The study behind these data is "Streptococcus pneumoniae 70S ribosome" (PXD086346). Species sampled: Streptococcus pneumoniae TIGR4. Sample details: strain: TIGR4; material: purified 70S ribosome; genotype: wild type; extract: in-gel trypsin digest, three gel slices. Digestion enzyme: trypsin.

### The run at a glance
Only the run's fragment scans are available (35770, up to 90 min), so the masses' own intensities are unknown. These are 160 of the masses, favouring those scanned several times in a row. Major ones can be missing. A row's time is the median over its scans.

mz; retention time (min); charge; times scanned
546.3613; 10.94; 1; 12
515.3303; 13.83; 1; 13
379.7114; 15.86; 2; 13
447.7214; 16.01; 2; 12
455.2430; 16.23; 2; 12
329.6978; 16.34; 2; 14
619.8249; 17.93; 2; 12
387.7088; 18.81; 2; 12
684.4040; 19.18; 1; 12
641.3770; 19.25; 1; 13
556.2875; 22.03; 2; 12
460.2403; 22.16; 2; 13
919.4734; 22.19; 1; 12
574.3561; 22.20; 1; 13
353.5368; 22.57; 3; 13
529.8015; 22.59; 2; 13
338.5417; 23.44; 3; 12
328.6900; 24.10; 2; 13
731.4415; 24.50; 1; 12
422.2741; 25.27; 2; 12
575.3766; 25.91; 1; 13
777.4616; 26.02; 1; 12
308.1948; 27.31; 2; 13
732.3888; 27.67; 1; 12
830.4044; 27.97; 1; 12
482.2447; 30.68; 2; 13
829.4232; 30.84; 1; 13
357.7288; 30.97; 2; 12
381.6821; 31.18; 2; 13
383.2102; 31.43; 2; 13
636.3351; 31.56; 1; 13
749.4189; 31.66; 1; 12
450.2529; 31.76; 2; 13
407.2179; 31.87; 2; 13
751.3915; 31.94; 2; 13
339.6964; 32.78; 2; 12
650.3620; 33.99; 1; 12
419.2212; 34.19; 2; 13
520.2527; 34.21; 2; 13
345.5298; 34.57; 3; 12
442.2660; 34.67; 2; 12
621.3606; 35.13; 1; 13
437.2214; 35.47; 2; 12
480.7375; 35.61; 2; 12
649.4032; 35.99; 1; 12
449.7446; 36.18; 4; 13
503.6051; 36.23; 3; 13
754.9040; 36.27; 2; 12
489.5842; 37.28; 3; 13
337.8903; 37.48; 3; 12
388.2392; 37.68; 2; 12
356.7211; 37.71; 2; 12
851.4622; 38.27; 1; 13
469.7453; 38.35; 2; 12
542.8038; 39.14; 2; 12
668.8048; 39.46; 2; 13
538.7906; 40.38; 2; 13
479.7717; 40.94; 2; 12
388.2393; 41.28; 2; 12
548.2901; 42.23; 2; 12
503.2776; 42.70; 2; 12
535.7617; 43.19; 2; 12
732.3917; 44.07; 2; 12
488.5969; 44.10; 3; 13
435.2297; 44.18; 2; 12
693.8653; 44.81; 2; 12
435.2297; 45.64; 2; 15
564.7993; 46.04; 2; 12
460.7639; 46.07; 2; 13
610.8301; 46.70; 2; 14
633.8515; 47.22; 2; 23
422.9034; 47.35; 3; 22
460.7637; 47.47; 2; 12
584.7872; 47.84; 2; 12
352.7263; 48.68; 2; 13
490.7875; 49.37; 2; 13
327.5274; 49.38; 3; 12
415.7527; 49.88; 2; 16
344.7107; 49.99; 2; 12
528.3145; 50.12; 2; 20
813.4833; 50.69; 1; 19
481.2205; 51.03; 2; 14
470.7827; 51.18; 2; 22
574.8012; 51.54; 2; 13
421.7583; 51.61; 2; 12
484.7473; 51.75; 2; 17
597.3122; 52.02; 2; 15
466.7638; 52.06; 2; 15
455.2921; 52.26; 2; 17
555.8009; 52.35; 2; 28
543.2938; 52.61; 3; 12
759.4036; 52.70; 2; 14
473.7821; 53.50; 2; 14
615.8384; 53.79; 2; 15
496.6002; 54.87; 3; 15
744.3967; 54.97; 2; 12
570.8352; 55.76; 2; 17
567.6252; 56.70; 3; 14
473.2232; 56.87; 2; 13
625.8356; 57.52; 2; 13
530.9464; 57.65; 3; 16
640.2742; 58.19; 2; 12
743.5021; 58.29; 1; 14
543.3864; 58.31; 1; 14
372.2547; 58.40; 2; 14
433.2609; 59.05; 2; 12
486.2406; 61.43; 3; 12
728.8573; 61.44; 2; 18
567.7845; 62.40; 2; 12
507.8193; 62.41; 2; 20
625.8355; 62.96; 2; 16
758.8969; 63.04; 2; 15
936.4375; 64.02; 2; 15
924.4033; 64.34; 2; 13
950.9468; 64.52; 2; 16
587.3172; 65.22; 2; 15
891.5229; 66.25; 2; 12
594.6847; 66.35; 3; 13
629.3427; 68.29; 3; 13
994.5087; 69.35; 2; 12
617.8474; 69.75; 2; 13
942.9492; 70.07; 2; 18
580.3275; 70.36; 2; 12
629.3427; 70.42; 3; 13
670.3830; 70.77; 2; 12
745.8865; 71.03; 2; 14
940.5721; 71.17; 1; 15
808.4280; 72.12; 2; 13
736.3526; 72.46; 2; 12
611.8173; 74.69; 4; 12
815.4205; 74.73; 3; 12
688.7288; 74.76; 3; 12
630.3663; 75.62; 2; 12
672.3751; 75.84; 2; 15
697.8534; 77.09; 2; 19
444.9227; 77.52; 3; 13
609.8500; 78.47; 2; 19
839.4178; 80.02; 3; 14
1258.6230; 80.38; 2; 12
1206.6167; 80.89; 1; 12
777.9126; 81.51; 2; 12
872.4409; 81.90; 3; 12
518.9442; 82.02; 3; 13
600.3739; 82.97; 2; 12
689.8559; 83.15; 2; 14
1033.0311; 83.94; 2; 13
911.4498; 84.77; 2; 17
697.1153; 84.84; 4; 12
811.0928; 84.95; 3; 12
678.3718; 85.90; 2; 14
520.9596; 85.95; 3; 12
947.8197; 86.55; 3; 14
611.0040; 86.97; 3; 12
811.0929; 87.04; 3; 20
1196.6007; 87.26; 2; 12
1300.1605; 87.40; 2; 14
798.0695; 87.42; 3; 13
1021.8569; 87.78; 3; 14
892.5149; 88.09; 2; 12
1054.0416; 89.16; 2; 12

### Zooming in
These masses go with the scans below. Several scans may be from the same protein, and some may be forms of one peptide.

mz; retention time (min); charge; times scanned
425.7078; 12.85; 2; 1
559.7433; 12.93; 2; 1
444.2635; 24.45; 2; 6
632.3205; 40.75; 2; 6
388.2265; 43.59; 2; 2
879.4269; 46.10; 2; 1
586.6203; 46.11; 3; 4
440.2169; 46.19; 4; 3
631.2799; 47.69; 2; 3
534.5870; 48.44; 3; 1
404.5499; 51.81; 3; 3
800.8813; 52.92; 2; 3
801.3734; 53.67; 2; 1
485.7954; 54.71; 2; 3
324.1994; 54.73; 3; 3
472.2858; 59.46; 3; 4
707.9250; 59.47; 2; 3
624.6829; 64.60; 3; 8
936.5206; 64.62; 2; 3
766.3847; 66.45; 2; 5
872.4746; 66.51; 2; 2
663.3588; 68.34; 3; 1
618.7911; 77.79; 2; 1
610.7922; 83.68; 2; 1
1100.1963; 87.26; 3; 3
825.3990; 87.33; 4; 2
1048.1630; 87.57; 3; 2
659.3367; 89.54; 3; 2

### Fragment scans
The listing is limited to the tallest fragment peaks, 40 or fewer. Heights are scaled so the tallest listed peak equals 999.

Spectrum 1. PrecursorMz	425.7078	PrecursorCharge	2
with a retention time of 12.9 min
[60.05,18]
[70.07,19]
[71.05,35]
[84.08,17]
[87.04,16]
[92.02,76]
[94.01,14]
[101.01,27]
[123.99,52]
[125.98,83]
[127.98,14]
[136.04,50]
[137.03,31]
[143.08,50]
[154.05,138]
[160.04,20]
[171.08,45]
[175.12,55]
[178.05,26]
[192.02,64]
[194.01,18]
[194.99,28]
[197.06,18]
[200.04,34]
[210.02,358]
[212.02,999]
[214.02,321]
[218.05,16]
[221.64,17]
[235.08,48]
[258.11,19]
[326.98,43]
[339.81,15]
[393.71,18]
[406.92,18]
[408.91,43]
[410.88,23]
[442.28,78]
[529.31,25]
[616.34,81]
ID: SM[Oxidation]SSPVAR, 0.90
Annotated peaks:
- a1, 60.05
- Imm-P, 70.07
- b2-CH4SO, 171.08
- y1, 175.12
- y4^2, 221.64
- b2, 235.08
- b3-CH4SO, 258.11
- y4, 442.28
- y5, 529.31
- y6, 616.34

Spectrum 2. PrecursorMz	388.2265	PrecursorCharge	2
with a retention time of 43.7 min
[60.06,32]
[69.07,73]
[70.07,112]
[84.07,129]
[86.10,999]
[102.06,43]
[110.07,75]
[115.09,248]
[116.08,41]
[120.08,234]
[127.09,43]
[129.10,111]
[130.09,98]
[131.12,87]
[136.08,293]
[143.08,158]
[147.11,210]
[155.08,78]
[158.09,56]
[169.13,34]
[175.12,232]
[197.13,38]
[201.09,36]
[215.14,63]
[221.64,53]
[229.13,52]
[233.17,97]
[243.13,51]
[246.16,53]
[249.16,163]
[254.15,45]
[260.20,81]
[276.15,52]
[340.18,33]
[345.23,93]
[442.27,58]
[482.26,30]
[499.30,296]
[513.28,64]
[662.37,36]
ID: none found

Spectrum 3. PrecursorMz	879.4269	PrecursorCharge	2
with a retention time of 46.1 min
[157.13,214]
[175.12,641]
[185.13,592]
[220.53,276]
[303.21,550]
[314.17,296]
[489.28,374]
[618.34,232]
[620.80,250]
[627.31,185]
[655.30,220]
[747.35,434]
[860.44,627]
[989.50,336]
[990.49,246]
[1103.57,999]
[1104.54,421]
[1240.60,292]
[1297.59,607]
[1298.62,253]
ID: LAEFGHNELEEGEKR, 0.99
Annotated peaks:
- a2, 157.13
- y1, 175.12
- b2, 185.13
- y2, 303.21
- b3, 314.17
- y4, 489.28
- y10^2, 620.80
- b12-NH3^2, 655.30
- y6, 747.35
- y7, 860.44
- y8, 989.50
- y10, 1240.60
- y11, 1297.59

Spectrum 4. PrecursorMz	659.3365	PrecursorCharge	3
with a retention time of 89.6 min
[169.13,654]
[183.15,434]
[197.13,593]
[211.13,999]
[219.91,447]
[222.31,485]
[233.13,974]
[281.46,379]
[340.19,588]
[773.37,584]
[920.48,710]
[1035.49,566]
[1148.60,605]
ID: M[Oxidation]IEPLEVLDFHNFLSR, 0.60; else something else, 0.40
Annotated peaks:
- b2-CH4SO, 197.13
- a2, 233.13
- internal IEP, 340.19
- y7, 920.48
- y8, 1035.49
- y9, 1148.60

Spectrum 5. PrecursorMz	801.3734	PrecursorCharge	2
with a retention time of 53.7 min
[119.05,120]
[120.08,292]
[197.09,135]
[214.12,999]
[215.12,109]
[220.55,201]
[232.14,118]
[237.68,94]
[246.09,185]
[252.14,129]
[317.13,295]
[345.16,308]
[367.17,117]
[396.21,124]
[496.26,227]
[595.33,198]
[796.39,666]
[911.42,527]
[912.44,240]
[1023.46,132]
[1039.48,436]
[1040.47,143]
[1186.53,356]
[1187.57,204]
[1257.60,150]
ID: VNMAFQN[Deamidated]SNVTYGR, 0.95
Annotated peaks:
- Imm-F, 120.08
- b2-NH3, 197.09
- b2, 214.12
- y2-NH3, 215.12
- y2, 232.14
- internal NMA, 317.13
- b3, 345.16
- y4, 496.26
- y5, 595.33
- y7, 796.39
- y8, 911.42
- y9, 1039.48
- y10, 1186.53
- y11, 1257.60

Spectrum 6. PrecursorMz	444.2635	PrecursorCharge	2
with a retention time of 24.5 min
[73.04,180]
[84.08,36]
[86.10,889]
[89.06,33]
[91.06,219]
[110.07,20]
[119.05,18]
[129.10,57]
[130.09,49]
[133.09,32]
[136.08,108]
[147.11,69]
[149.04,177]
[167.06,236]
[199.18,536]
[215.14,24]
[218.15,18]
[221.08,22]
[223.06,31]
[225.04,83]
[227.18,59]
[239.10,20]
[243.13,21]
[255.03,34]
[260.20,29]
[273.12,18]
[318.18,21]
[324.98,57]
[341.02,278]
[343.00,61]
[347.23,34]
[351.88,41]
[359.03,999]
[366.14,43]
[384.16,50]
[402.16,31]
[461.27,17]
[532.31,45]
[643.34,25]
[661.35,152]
ID: LIEANSLK, 0.50; else LLEANSLK, 0.50
The sequence fits with Ile and with Leu.
Annotated peaks (best match):
- Imm-K-NH3, 84.08
- Imm-L/I, 86.10
- y1-H2O, 129.10
- y1, 147.11
- a2, 199.18
- b2, 227.18
- y2, 260.20
- internal ANS, 273.12
- y3, 347.23
- internal EANS, 402.16
- y4, 461.27
- y5, 532.31
- y6-H2O, 643.34
- y6, 661.35

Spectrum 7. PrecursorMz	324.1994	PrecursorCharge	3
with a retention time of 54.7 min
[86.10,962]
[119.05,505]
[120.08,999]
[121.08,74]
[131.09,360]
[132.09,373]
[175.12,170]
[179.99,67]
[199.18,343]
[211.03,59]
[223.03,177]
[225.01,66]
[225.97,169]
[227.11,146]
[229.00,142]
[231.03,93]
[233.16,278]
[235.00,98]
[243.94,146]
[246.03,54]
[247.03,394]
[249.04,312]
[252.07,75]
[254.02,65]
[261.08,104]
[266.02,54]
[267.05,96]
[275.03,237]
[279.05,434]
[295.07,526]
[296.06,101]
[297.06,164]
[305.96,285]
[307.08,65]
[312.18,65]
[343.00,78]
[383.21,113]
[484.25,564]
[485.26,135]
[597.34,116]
ID: FILITAHR, 0.95
Annotated peaks:
- Imm-L/I, 86.10
- Imm-F, 120.08
- y1, 175.12
- a2, 233.16
- y2, 312.18
- y3, 383.21
- y5, 597.34

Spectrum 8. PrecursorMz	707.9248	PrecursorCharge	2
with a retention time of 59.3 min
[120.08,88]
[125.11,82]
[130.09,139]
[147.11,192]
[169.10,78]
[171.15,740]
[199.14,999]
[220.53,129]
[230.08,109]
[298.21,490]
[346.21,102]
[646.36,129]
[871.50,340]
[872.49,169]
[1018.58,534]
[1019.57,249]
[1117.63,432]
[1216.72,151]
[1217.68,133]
ID: VVVVFGTRPEAIK, 0.90
Annotated peaks:
- Imm-F, 120.08
- y1-NH3, 130.09
- y1, 147.11
- a2, 171.15
- b2, 199.14
- b3, 298.21
- internal VVF, 346.21
- y8, 871.50
- y9, 1018.58
- y10, 1117.63
- y11, 1216.72

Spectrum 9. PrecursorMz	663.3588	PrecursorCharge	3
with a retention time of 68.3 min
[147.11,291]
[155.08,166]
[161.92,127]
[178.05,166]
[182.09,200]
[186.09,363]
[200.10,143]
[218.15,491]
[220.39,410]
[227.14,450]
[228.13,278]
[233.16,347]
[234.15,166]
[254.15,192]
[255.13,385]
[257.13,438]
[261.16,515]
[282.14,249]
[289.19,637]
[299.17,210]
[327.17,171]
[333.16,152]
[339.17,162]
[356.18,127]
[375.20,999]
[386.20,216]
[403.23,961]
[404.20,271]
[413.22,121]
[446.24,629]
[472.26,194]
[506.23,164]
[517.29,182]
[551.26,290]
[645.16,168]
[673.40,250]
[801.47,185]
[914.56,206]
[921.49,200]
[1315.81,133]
ID: QAVGVLAQYHFTPTQLSK, 0.90
Annotated peaks:
- y1, 147.11
- b2-H2O, 182.09
- b2, 200.10
- y2, 234.15
- b3-NH3, 282.14
- b3, 299.17
- b4-NH3, 339.17
- y6, 673.40
- y8, 921.49

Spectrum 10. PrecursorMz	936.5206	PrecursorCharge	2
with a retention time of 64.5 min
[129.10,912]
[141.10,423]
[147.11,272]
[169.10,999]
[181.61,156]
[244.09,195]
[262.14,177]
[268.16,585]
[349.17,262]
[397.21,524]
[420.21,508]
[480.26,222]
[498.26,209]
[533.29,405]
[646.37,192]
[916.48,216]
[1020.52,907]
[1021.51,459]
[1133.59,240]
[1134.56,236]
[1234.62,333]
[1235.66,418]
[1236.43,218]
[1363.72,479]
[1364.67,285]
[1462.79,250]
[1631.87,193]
ID: KLPAVETLGSTEIIASDK, 0.99
Annotated peaks:
- y1-H2O, 129.10
- y1, 147.11
- y2, 262.14
- internal PAV, 268.16
- y3, 349.17
- internal PAVE, 397.21
- y4, 420.21
- internal PAVET, 498.26
- y5, 533.29
- y6, 646.37
- y10, 1020.52
- y11, 1133.59
- y13, 1363.72
- y14, 1462.79

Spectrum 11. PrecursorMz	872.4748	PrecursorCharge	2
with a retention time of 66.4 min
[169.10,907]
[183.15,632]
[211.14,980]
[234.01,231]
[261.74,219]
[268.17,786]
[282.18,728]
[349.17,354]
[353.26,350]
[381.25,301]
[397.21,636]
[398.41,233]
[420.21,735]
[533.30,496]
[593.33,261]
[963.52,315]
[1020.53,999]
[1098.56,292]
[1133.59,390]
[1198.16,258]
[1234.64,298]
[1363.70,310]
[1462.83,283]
Compared with scan 10, the neutral mass is about 128.09 Da lighter. Shared peaks include that scan's y3, y4, y5, y10, y11 and y13.
ID: LPAVETLGSTEIIASDK, 0.99
Annotated peaks:
- internal PA, 169.10
- a2, 183.15
- b2, 211.14
- internal PAV, 268.17
- b3, 282.18
- y3, 349.17
- a4, 353.26
- b4, 381.25
- internal PAVE, 397.21
- y4, 420.21
- y5, 533.30
- b6-H2O, 593.33
- y10, 1020.53
- b11, 1098.56
- y11, 1133.59
- y12, 1234.64
- y13, 1363.70

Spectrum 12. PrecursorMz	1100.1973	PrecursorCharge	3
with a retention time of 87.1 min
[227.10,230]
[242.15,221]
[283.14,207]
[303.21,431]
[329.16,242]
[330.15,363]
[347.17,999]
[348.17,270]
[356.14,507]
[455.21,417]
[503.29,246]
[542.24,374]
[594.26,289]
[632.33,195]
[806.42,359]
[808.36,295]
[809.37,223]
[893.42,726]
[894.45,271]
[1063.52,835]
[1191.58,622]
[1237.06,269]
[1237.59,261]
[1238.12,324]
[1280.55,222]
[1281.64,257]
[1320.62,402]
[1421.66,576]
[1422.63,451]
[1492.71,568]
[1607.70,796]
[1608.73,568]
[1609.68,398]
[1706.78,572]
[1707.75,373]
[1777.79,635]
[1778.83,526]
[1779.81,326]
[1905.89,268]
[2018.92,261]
ID: QAFYTQSPEEVLQAVDATEQGLSSSEAEKR, 0.90
Annotated peaks:
- y2, 303.21
- b3-H2O, 329.16
- b3-NH3, 330.15
- b3, 347.17
- y4, 503.29
- b5-NH3, 594.26
- y5, 632.33
- b7-H2O, 808.36
- y8, 893.42
- y10, 1063.52
- y11, 1191.58
- b11, 1280.55
- y12, 1320.62
- y13, 1421.66
- y14, 1492.71
- y18, 1905.89

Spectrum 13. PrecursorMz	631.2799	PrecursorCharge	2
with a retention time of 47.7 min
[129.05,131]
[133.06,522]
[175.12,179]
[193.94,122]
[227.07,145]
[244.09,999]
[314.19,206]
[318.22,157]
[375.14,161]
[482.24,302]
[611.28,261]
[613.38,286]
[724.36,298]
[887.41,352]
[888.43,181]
ID: DQMYIEGSYR, 0.99
Annotated peaks:
- y1, 175.12
- b2-NH3, 227.07
- b2, 244.09
- b3, 375.14
- y4, 482.24
- y5, 611.28
- y6, 724.36
- y7, 887.41

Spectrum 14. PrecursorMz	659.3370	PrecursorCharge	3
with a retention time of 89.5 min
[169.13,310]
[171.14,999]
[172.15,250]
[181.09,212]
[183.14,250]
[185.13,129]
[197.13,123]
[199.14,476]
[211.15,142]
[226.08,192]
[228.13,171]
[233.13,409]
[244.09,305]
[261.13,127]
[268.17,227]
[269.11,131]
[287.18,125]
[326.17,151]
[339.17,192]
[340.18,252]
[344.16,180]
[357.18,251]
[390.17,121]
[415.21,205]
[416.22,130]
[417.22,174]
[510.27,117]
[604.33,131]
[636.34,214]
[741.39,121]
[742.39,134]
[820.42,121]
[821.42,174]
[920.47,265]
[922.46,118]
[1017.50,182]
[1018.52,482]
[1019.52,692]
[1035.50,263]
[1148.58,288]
ID: M[Oxidation]IEPLEVLDFHNFLSR, 0.90
Annotated peaks:
- b2-CH4SO, 197.13
- a2, 233.13
- b2, 261.13
- b3-CH4SO, 326.17
- b3, 390.17
- y5, 636.34
- y7, 920.47
- y8-H2O, 1017.50
- y8, 1035.50
- y9, 1148.58

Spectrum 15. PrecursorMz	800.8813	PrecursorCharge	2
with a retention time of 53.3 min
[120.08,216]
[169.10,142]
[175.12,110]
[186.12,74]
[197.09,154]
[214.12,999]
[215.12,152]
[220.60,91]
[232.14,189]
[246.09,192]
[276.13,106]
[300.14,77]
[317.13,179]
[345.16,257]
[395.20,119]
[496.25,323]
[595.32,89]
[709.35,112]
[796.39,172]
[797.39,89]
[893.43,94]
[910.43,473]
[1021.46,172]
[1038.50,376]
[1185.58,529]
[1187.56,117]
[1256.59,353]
Against scan 5, the neutral mass is about 0.98 Da lighter. Shared peaks include scan 5's b2, b3, y2, y4, y5 and y7. Moved by the same mass: scan 5's y8 to 910.43, y9 to 1038.50, y11 to 1256.59.
ID: VNMAFQNSNVTYGR, 0.99
Annotated peaks:
- Imm-F, 120.08
- y1, 175.12
- a2, 186.12
- b2-NH3, 197.09
- b2, 214.12
- y2, 232.14
- internal NM, 246.09
- internal FQ, 276.13
- internal NMA, 317.13
- b3, 345.16
- y3, 395.20
- y4, 496.25
- y5, 595.32
- y6, 709.35
- y7, 796.39
- y8, 910.43
- y9-NH3, 1021.46
- y9, 1038.50
- y10, 1185.58
- y11, 1256.59

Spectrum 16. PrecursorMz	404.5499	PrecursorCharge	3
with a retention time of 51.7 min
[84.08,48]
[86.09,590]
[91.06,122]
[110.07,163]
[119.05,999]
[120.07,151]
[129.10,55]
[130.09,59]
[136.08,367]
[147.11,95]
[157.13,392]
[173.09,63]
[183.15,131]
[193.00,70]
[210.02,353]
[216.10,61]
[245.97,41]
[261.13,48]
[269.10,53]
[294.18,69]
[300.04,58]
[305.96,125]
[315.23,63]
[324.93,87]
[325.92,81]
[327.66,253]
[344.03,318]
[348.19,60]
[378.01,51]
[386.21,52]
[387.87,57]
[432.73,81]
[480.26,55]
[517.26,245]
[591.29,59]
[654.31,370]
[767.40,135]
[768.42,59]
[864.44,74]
ID: AIYPIHMNPR, 0.99
Annotated peaks:
- Imm-H, 110.07
- Imm-Y, 136.08
- a2, 157.13
- y5^2, 327.66
- b3, 348.19
- y3, 386.21
- y7^2, 432.73
- y4, 517.26
- y5, 654.31
- y6, 767.40
- y7, 864.44

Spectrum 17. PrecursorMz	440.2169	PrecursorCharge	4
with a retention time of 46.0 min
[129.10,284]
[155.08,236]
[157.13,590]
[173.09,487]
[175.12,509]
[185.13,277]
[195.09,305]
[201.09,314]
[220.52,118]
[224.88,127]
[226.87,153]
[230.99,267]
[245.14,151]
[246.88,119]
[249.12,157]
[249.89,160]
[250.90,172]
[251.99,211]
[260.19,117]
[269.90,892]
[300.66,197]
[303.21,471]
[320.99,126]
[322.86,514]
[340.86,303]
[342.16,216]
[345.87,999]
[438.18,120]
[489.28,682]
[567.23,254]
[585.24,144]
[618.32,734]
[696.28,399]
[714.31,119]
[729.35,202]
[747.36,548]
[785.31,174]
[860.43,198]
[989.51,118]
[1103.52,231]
Same neutral mass as scan 3, in a different charge state and at about the same time. Shared peaks include that scan's b2, y1, y2, y4 and y6.
ID: LAEFGHNELEEGEKR, 0.99
Annotated peaks:
- a2, 157.13
- y1, 175.12
- b2, 185.13
- y4^2, 245.14
- y5-H2O^2, 300.66
- y2, 303.21
- y4, 489.28
- y5, 618.32
- y6-H2O, 729.35
- y6, 747.36
- y9, 1103.52

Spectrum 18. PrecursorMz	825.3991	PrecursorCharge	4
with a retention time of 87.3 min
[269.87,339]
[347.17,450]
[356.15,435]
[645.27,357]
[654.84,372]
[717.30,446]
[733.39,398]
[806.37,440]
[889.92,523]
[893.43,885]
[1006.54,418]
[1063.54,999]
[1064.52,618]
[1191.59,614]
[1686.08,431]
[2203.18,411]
The same neutral mass as scan 12, in a different charge state and at about the same time. Recurring here: scan 12's b3, y8, y10 and y11.
ID: QAFYTQSPEEVLQAVDATEQGLSSSEAEKR, 0.60; else something else, 0.40
Annotated peaks:
- b3, 347.17
- y8, 893.43
- y10, 1063.54
- y11, 1191.59

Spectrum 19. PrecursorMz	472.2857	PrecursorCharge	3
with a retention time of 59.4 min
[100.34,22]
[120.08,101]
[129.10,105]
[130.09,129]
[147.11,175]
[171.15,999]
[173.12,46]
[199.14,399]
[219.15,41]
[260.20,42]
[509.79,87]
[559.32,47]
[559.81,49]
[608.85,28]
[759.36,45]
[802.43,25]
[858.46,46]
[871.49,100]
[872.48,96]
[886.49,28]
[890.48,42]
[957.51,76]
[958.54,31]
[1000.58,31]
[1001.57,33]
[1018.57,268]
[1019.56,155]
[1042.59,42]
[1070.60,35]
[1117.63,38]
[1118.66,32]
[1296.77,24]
The same neutral mass as scan 8, at another charge and at about the same time. The peaks in common include scan 8's b2, y1, y8, y9 and y10.
ID: VVVVFGTRPEAIK, 0.99
Annotated peaks:
- Imm-F, 120.08
- y1-H2O, 129.10
- y1-NH3, 130.09
- y1, 147.11
- a2, 171.15
- b2, 199.14
- y2, 260.20
- y9^2, 509.79
- y10^2, 559.32
- y11^2, 608.85
- y8, 871.49
- y9, 1018.57
- y10, 1117.63

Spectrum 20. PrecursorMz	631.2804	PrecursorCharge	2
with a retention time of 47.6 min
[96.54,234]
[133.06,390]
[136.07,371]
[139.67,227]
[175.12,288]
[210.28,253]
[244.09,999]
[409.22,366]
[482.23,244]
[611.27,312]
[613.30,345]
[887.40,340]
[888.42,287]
The same precursor as scan 13 and at about the same time. Shared peaks include that scan's b2, y1, y4 and y5.
ID: DQMYIEGSYR, 0.90
Annotated peaks:
- Imm-Y, 136.07
- y1, 175.12
- b2, 244.09
- y4, 482.23
- y5, 611.27

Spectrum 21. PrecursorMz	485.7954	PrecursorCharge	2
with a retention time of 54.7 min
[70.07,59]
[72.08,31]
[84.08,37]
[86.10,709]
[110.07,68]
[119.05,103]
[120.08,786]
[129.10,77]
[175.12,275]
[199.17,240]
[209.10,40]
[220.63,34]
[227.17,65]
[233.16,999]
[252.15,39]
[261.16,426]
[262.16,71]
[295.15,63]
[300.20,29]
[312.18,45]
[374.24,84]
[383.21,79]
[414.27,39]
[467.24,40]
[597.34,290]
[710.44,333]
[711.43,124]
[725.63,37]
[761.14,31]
The same neutral mass as scan 7, in a different charge state and at about the same time. Recurring here: scan 7's y1, y2, y3 and y5.
ID: FILITAHR, 0.95
Annotated peaks:
- Imm-L/I, 86.10
- Imm-H, 110.07
- Imm-F, 120.08
- y1, 175.12
- internal AH, 209.10
- internal IL, 227.17
- a2, 233.16
- b2, 261.16
- y2-NH3, 295.15
- y2, 312.18
- b3, 374.24
- y3, 383.21
- y4-NH3, 467.24
- y5, 597.34
- y6, 710.44

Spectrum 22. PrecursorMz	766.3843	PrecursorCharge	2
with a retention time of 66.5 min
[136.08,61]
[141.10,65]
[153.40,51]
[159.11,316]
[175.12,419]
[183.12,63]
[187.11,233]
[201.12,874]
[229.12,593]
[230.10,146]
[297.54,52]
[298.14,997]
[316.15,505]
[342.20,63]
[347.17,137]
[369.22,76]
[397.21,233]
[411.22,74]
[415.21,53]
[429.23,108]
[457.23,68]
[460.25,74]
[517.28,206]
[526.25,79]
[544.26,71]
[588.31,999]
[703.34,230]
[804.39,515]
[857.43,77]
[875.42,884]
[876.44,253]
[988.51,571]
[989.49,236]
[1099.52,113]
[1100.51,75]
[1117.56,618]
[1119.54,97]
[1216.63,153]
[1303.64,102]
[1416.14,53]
ID: DLSVELATDAGIGDR, 0.99
Annotated peaks:
- internal SV-CO, 159.11
- y1, 175.12
- internal SV, 187.11
- a2, 201.12
- b2, 229.12
- b3-H2O, 298.14
- b3, 316.15
- internal VEL, 342.20
- y3, 347.17
- b4-H2O, 397.21
- y4, 460.25
- y5, 517.28
- b5-H2O, 526.25
- b5, 544.26
- y6, 588.31
- y7, 703.34
- y8, 804.39
- y9-H2O, 857.43
- y9, 875.42
- y10, 988.51
- y11-H2O, 1099.52
- y11-NH3, 1100.51
- y11, 1117.56
- y12, 1216.63
- y13, 1303.64

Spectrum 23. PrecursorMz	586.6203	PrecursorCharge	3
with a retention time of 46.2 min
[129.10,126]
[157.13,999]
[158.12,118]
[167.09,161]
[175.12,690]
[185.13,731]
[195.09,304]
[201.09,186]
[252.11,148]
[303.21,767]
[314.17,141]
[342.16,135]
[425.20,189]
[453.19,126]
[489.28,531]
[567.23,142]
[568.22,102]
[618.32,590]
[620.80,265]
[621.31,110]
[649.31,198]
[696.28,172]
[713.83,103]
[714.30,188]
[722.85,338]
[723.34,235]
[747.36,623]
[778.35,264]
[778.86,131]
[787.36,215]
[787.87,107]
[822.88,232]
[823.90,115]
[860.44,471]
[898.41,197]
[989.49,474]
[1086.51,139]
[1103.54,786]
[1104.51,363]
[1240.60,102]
The same neutral mass as scan 3, at another charge and at about the same time. The peaks in common include scan 3's y1, y2, y4, y6, y7, y8, y10 and y10^2.
ID: LAEFGHNELEEGEKR, 0.99
Annotated peaks:
- a2, 157.13
- internal GH-CO, 167.09
- y1, 175.12
- b2, 185.13
- internal GH, 195.09
- internal AE, 201.09
- internal HN, 252.11
- y2, 303.21
- b3, 314.17
- internal FGH, 342.16
- y4, 489.28
- y5, 618.32
- y10^2, 620.80
- y11^2, 649.31
- y12-H2O^2, 713.83
- y12^2, 722.85
- y6, 747.36
- y13-H2O^2, 778.35
- y13-NH3^2, 778.86
- y13^2, 787.36
- y14^2, 822.88
- y7, 860.44
- b8, 898.41
- y8, 989.49
- y9-NH3, 1086.51
- y9, 1103.54
- y10, 1240.60

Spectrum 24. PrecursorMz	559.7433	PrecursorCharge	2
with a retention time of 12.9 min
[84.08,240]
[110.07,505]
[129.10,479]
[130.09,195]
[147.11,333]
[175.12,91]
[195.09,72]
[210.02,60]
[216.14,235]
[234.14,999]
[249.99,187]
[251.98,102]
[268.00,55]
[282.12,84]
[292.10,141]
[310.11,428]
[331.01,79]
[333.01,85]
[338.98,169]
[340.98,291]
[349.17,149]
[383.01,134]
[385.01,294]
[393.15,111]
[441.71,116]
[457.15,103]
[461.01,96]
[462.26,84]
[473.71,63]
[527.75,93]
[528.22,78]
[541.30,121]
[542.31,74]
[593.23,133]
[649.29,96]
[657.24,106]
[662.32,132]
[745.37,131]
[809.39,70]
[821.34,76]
ID: DGHM[Oxidation]AEIDSK, 0.99
Annotated peaks:
- Imm-K-NH3, 84.08
- Imm-H, 110.07
- y1-H2O, 129.10
- y1-NH3, 130.09
- y1, 147.11
- internal GH, 195.09
- y2-H2O, 216.14
- y2, 234.14
- a3, 282.12
- b3-H2O, 292.10
- b3, 310.11
- y3, 349.17
- b4-CH4SO, 393.15
- b4, 457.15
- y4, 462.26
- y8^2, 473.71
- b6-CH4SO, 593.23
- b6, 657.24
- b8-CH4SO, 821.34

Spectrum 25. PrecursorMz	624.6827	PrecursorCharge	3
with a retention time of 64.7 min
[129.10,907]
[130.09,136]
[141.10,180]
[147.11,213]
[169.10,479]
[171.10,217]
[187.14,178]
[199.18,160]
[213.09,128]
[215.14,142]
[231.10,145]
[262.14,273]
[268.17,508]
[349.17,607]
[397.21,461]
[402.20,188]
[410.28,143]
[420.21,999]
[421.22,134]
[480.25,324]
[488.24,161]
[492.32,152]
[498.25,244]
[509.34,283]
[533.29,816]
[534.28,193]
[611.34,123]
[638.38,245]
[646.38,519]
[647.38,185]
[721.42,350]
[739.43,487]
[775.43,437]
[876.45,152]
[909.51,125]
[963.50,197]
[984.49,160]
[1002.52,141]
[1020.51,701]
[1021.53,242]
The same neutral mass as scan 10, in a different charge state and at about the same time. The peaks in common include scan 10's y1, y2, y3, y4, y5 and y10.
ID: KLPAVETLGSTEIIASDK, 0.99
Annotated peaks:
- y1-H2O, 129.10
- y1-NH3, 130.09
- internal PA-CO, 141.10
- y1, 147.11
- internal PA, 169.10
- internal TL-CO, 187.14
- internal ET-H2O, 213.09
- internal TL, 215.14
- internal ET, 231.10
- y2, 262.14
- internal PAV, 268.17
- y3, 349.17
- y4-H2O, 402.20
- b4, 410.28
- y4, 420.21
- b5-NH3, 492.32
- internal PAVET, 498.25
- b5, 509.34
- y5, 533.29
- internal PAVETL, 611.34
- b6, 638.38
- y6, 646.38
- b7-H2O, 721.42
- b7, 739.43
- y7, 775.43
- y8, 876.45
- y9, 963.50
- y10-H2O, 1002.52
- y10, 1020.51

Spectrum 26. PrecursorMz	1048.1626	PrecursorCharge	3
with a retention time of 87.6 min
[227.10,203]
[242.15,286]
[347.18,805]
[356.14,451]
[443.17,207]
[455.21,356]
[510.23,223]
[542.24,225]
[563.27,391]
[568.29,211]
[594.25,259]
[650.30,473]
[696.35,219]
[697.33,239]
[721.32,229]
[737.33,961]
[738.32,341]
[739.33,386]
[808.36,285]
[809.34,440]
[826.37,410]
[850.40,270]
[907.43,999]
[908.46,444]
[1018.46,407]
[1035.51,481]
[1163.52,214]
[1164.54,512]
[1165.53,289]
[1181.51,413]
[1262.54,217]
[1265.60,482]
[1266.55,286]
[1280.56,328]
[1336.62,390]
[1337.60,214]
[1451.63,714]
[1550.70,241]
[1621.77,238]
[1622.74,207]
Relative to scan 12, the neutral mass is about 156.10 Da lighter. Shared peaks include that scan's b11. Shifted by that mass: scan 12's y8 to 737.33 (y7 here), y10 to 907.43 (y9 here), y12 to 1164.54 (y11 here), y14 to 1336.62 (y13 here).
ID: QAFYTQSPEEVLQAVDATEQGLSSSEAEK, 0.99
Annotated peaks:
- internal PE, 227.10
- internal LQ, 242.15
- internal PEE, 356.14
- internal SPEE, 443.17
- internal PEEV, 455.21
- b4, 510.23
- y5, 563.27
- b5-NH3, 594.25
- y6, 650.30
- internal PEEVLQ, 696.35
- b6-H2O, 721.32
- y7, 737.33
- b6, 739.33
- b7-H2O, 808.36
- b7-NH3, 809.34
- b7, 826.37
- y8, 850.40
- y9, 907.43
- y10-NH3, 1018.46
- y10, 1035.51
- b10-H2O, 1163.52
- y11, 1164.54
- b10, 1181.51
- y12, 1265.60
- b11, 1280.56
- y13, 1336.62
- y14, 1451.63
- y15, 1550.70
- y16, 1621.77

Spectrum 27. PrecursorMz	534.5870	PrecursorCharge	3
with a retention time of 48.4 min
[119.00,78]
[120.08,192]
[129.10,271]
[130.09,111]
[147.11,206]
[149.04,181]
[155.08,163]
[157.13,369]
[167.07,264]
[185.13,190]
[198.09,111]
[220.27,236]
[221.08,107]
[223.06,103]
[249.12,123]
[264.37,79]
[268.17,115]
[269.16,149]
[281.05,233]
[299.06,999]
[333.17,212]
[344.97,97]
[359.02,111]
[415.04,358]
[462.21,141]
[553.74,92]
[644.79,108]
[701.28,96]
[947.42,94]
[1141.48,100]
Relative to scan 17, this peptide measures about 156.10 Da lighter. Recurring here: that scan's b2. Shifted by that mass: that scan's y2 to 147.11 (y1 here), y4 to 333.17 (y3 here), y5 to 462.21 (y4 here), y9 to 947.42 (y8 here).
ID: LAEFGHNELEEGEK, 0.90
Annotated peaks:
- Imm-F, 120.08
- y1-H2O, 129.10
- y1-NH3, 130.09
- y1, 147.11
- a2, 157.13
- b2, 185.13
- y3, 333.17
- y4, 462.21
- y11^2, 644.79
- y8, 947.42

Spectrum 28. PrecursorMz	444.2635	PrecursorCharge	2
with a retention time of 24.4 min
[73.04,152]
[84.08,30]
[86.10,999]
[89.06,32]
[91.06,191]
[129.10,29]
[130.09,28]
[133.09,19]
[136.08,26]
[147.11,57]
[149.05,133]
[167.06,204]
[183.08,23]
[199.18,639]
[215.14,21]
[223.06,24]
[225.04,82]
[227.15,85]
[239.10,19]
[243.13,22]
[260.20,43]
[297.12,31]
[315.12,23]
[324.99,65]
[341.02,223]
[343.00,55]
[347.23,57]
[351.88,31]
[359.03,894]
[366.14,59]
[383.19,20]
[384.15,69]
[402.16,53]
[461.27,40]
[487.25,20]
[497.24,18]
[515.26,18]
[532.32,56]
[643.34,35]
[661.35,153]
ID: LIEANSLK, 0.50; else LLEANSLK, 0.50
The sequence fits with Ile and with Leu.
Annotated peaks (best match):
- Imm-K-NH3, 84.08
- Imm-L/I, 86.10
- y1-H2O, 129.10
- y1-NH3, 130.09
- y1, 147.11
- a2, 199.18
- internal IE-CO, 215.14
- internal IE, 243.13
- y2, 260.20
- y3, 347.23
- internal EANS, 402.16
- y4, 461.27
- y5, 532.32
- y6-H2O, 643.34
- y6, 661.35

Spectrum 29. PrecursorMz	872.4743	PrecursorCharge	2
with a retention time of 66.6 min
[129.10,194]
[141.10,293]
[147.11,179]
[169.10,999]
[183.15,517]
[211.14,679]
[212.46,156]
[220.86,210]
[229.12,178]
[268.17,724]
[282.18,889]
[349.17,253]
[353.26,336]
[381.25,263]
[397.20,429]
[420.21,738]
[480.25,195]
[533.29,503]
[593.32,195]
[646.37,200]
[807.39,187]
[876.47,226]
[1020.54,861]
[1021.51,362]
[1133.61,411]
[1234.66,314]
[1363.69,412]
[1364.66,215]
Same precursor as scan 11 and at about the same time. Shared peaks include scan 11's b4, y3, y4, y5, y10, y11, y12 and y13.
ID: LPAVETLGSTEIIASDK, 0.99
Annotated peaks:
- y1-H2O, 129.10
- internal PA-CO, 141.10
- y1, 147.11
- internal PA, 169.10
- a2, 183.15
- b2, 211.14
- internal PAV, 268.17
- b3, 282.18
- y3, 349.17
- a4, 353.26
- b4, 381.25
- internal PAVE, 397.20
- y4, 420.21
- y5, 533.29
- b6-H2O, 593.32
- y6, 646.37
- y8, 876.47
- y10, 1020.54
- y11, 1133.61
- y12, 1234.66
- y13, 1363.69

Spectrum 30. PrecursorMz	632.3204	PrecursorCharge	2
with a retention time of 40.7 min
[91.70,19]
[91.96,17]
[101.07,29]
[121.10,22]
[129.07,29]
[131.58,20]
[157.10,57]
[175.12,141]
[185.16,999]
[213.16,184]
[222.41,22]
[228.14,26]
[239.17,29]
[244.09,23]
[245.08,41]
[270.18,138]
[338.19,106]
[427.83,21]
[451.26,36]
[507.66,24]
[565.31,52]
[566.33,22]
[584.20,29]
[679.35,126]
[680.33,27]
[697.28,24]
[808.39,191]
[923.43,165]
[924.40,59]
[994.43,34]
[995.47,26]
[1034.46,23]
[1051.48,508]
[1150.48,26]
ID: LVGADENNIYR, 0.99
Annotated peaks:
- internal GA-CO, 101.07
- internal GA, 129.07
- internal VG, 157.10
- y1, 175.12
- a2, 185.16
- b2, 213.16
- internal NI, 228.14
- internal EN, 244.09
- internal DE, 245.08
- b3, 270.18
- y2, 338.19
- y3, 451.26
- y4, 565.31
- y5, 679.35
- y6, 808.39
- y7, 923.43
- y9-NH3, 1034.46
- y9, 1051.48

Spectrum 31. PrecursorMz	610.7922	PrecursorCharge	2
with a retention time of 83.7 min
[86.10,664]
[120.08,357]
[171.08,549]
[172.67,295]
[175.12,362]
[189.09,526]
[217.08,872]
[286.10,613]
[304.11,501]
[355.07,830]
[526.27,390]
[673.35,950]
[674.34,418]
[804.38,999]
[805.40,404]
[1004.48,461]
ID: TDSLMFFGFR, 0.99
Annotated peaks:
- Imm-L/I, 86.10
- Imm-F, 120.08
- y1, 175.12
- a2, 189.09
- b2, 217.08
- b3-H2O, 286.10
- b3, 304.11
- y4, 526.27
- y5, 673.35
- y6, 804.38

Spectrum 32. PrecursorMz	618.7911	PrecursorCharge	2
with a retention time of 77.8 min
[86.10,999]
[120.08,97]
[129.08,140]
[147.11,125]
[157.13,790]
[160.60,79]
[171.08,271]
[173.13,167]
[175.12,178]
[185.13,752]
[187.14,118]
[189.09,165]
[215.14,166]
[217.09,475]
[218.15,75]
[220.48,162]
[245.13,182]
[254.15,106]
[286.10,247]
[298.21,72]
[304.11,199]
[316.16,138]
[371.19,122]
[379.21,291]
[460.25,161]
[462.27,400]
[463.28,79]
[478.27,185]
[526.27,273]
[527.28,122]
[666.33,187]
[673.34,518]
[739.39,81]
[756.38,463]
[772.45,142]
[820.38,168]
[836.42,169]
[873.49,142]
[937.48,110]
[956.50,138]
Compared with scan 31, the neutral mass is about 16.00 Da heavier. Recurring here: scan 31's b3, y1, y4 and y5. Shifted by that mass: that scan's y6 to 820.38.
ID: TDSLM[Oxidation]FFGFR, 0.98
Annotated peaks:
- Imm-L/I, 86.10
- Imm-F, 120.08
- y1, 175.12
- a2, 189.09
- b3-H2O, 286.10
- b3, 304.11
- y3, 379.21
- y4, 526.27
- y5, 673.34
- y6-CH4SO, 756.38
- y6, 820.38

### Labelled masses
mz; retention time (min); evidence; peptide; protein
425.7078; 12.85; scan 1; SM[Oxidation]SSPVAR; P-type Ca(2+) transporter (A0A0H2UQU8)
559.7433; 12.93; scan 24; DGHM[Oxidation]AEIDSK; P-type Ca(2+) transporter (A0A0H2UQU8)
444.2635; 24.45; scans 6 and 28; LIEANSLK (I or L uncertain); P-type Ca(2+) transporter (A0A0H2UQU8)
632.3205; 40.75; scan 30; LVGADENNIYR; cps4I
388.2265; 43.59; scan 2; not assigned; -
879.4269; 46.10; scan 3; LAEFGHNELEEGEKR; P-type Ca(2+) transporter (A0A0H2UQU8)
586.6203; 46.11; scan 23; LAEFGHNELEEGEKR; P-type Ca(2+) transporter (A0A0H2UQU8)
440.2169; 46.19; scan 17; LAEFGHNELEEGEKR; P-type Ca(2+) transporter (A0A0H2UQU8)
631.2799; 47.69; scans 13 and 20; DQMYIEGSYR; lgt
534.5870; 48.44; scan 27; LAEFGHNELEEGEK; P-type Ca(2+) transporter (A0A0H2UQU8)
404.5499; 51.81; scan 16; AIYPIHMNPR; cps4I
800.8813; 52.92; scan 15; VNMAFQNSNVTYGR; P-type Ca(2+) transporter (A0A0H2UQU8)
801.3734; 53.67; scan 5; VNMAFQN[Deamidated]SNVTYGR; P-type Ca(2+) transporter (A0A0H2UQU8)
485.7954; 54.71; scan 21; FILITAHR; cps4I
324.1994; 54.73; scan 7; FILITAHR; cps4I
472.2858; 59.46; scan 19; VVVVFGTRPEAIK; cps4I
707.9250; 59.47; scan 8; VVVVFGTRPEAIK; cps4I
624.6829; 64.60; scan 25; KLPAVETLGSTEIIASDK; P-type Ca(2+) transporter (A0A0H2UQU8)
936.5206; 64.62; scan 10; KLPAVETLGSTEIIASDK; P-type Ca(2+) transporter (A0A0H2UQU8)
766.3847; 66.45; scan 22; DLSVELATDAGIGDR; P-type Ca(2+) transporter (A0A0H2UQU8)
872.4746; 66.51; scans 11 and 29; LPAVETLGSTEIIASDK; P-type Ca(2+) transporter (A0A0H2UQU8)
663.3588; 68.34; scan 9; QAVGVLAQYHFTPTQLSK; cps4I
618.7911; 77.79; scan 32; TDSLM[Oxidation]FFGFR; lgt
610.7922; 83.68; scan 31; TDSLMFFGFR; lgt
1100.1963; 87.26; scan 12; QAFYTQSPEEVLQAVDATEQGLSSSEAEKR; P-type Ca(2+) transporter (A0A0H2UQU8)
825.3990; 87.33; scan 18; QAFYTQSPEEVLQAVDATEQGLSSSEAEKR (uncertain); P-type Ca(2+) transporter (A0A0H2UQU8), if the peptide is right
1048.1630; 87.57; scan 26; QAFYTQSPEEVLQAVDATEQGLSSSEAEK; P-type Ca(2+) transporter (A0A0H2UQU8)
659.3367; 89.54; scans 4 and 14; M[Oxidation]IEPLEVLDFHNFLSR; cps4I

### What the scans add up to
- Scans 1, 3, 5, 6, 10, 11, 12, 15, 17, 22, 23, 24, 25, 26, 27, 28 and 29: 11 peptides of P-type Ca(2+) transporter (SP_1551, A0A0H2UQU8). These scans cover residues 24-68, 135-142, 146-155, 177-184, 200-228 and 336-353 of its 914 residues. Scan 18 may belong here too.
- Scans 7, 8, 9, 14, 16, 19, 21 and 30: 6 peptides of UDP-N-acetylglucosamine 2-epimerase (non-hydrolyzing) (cps4I, A0A0H2UNF3). These scans cover residues 4-16, 137-154, 199-206, 233-242, 259-274 and 316-326 of its 365 residues. Scan 4 may belong here too.
- Scans 13, 20, 31 and 32: 2 peptides of Phosphatidylglycerol--prolipoprotein diacylglyceryl transferase (lgt, Q97Q19). These scans cover residues 157-166 and 219-228 of its 262 residues.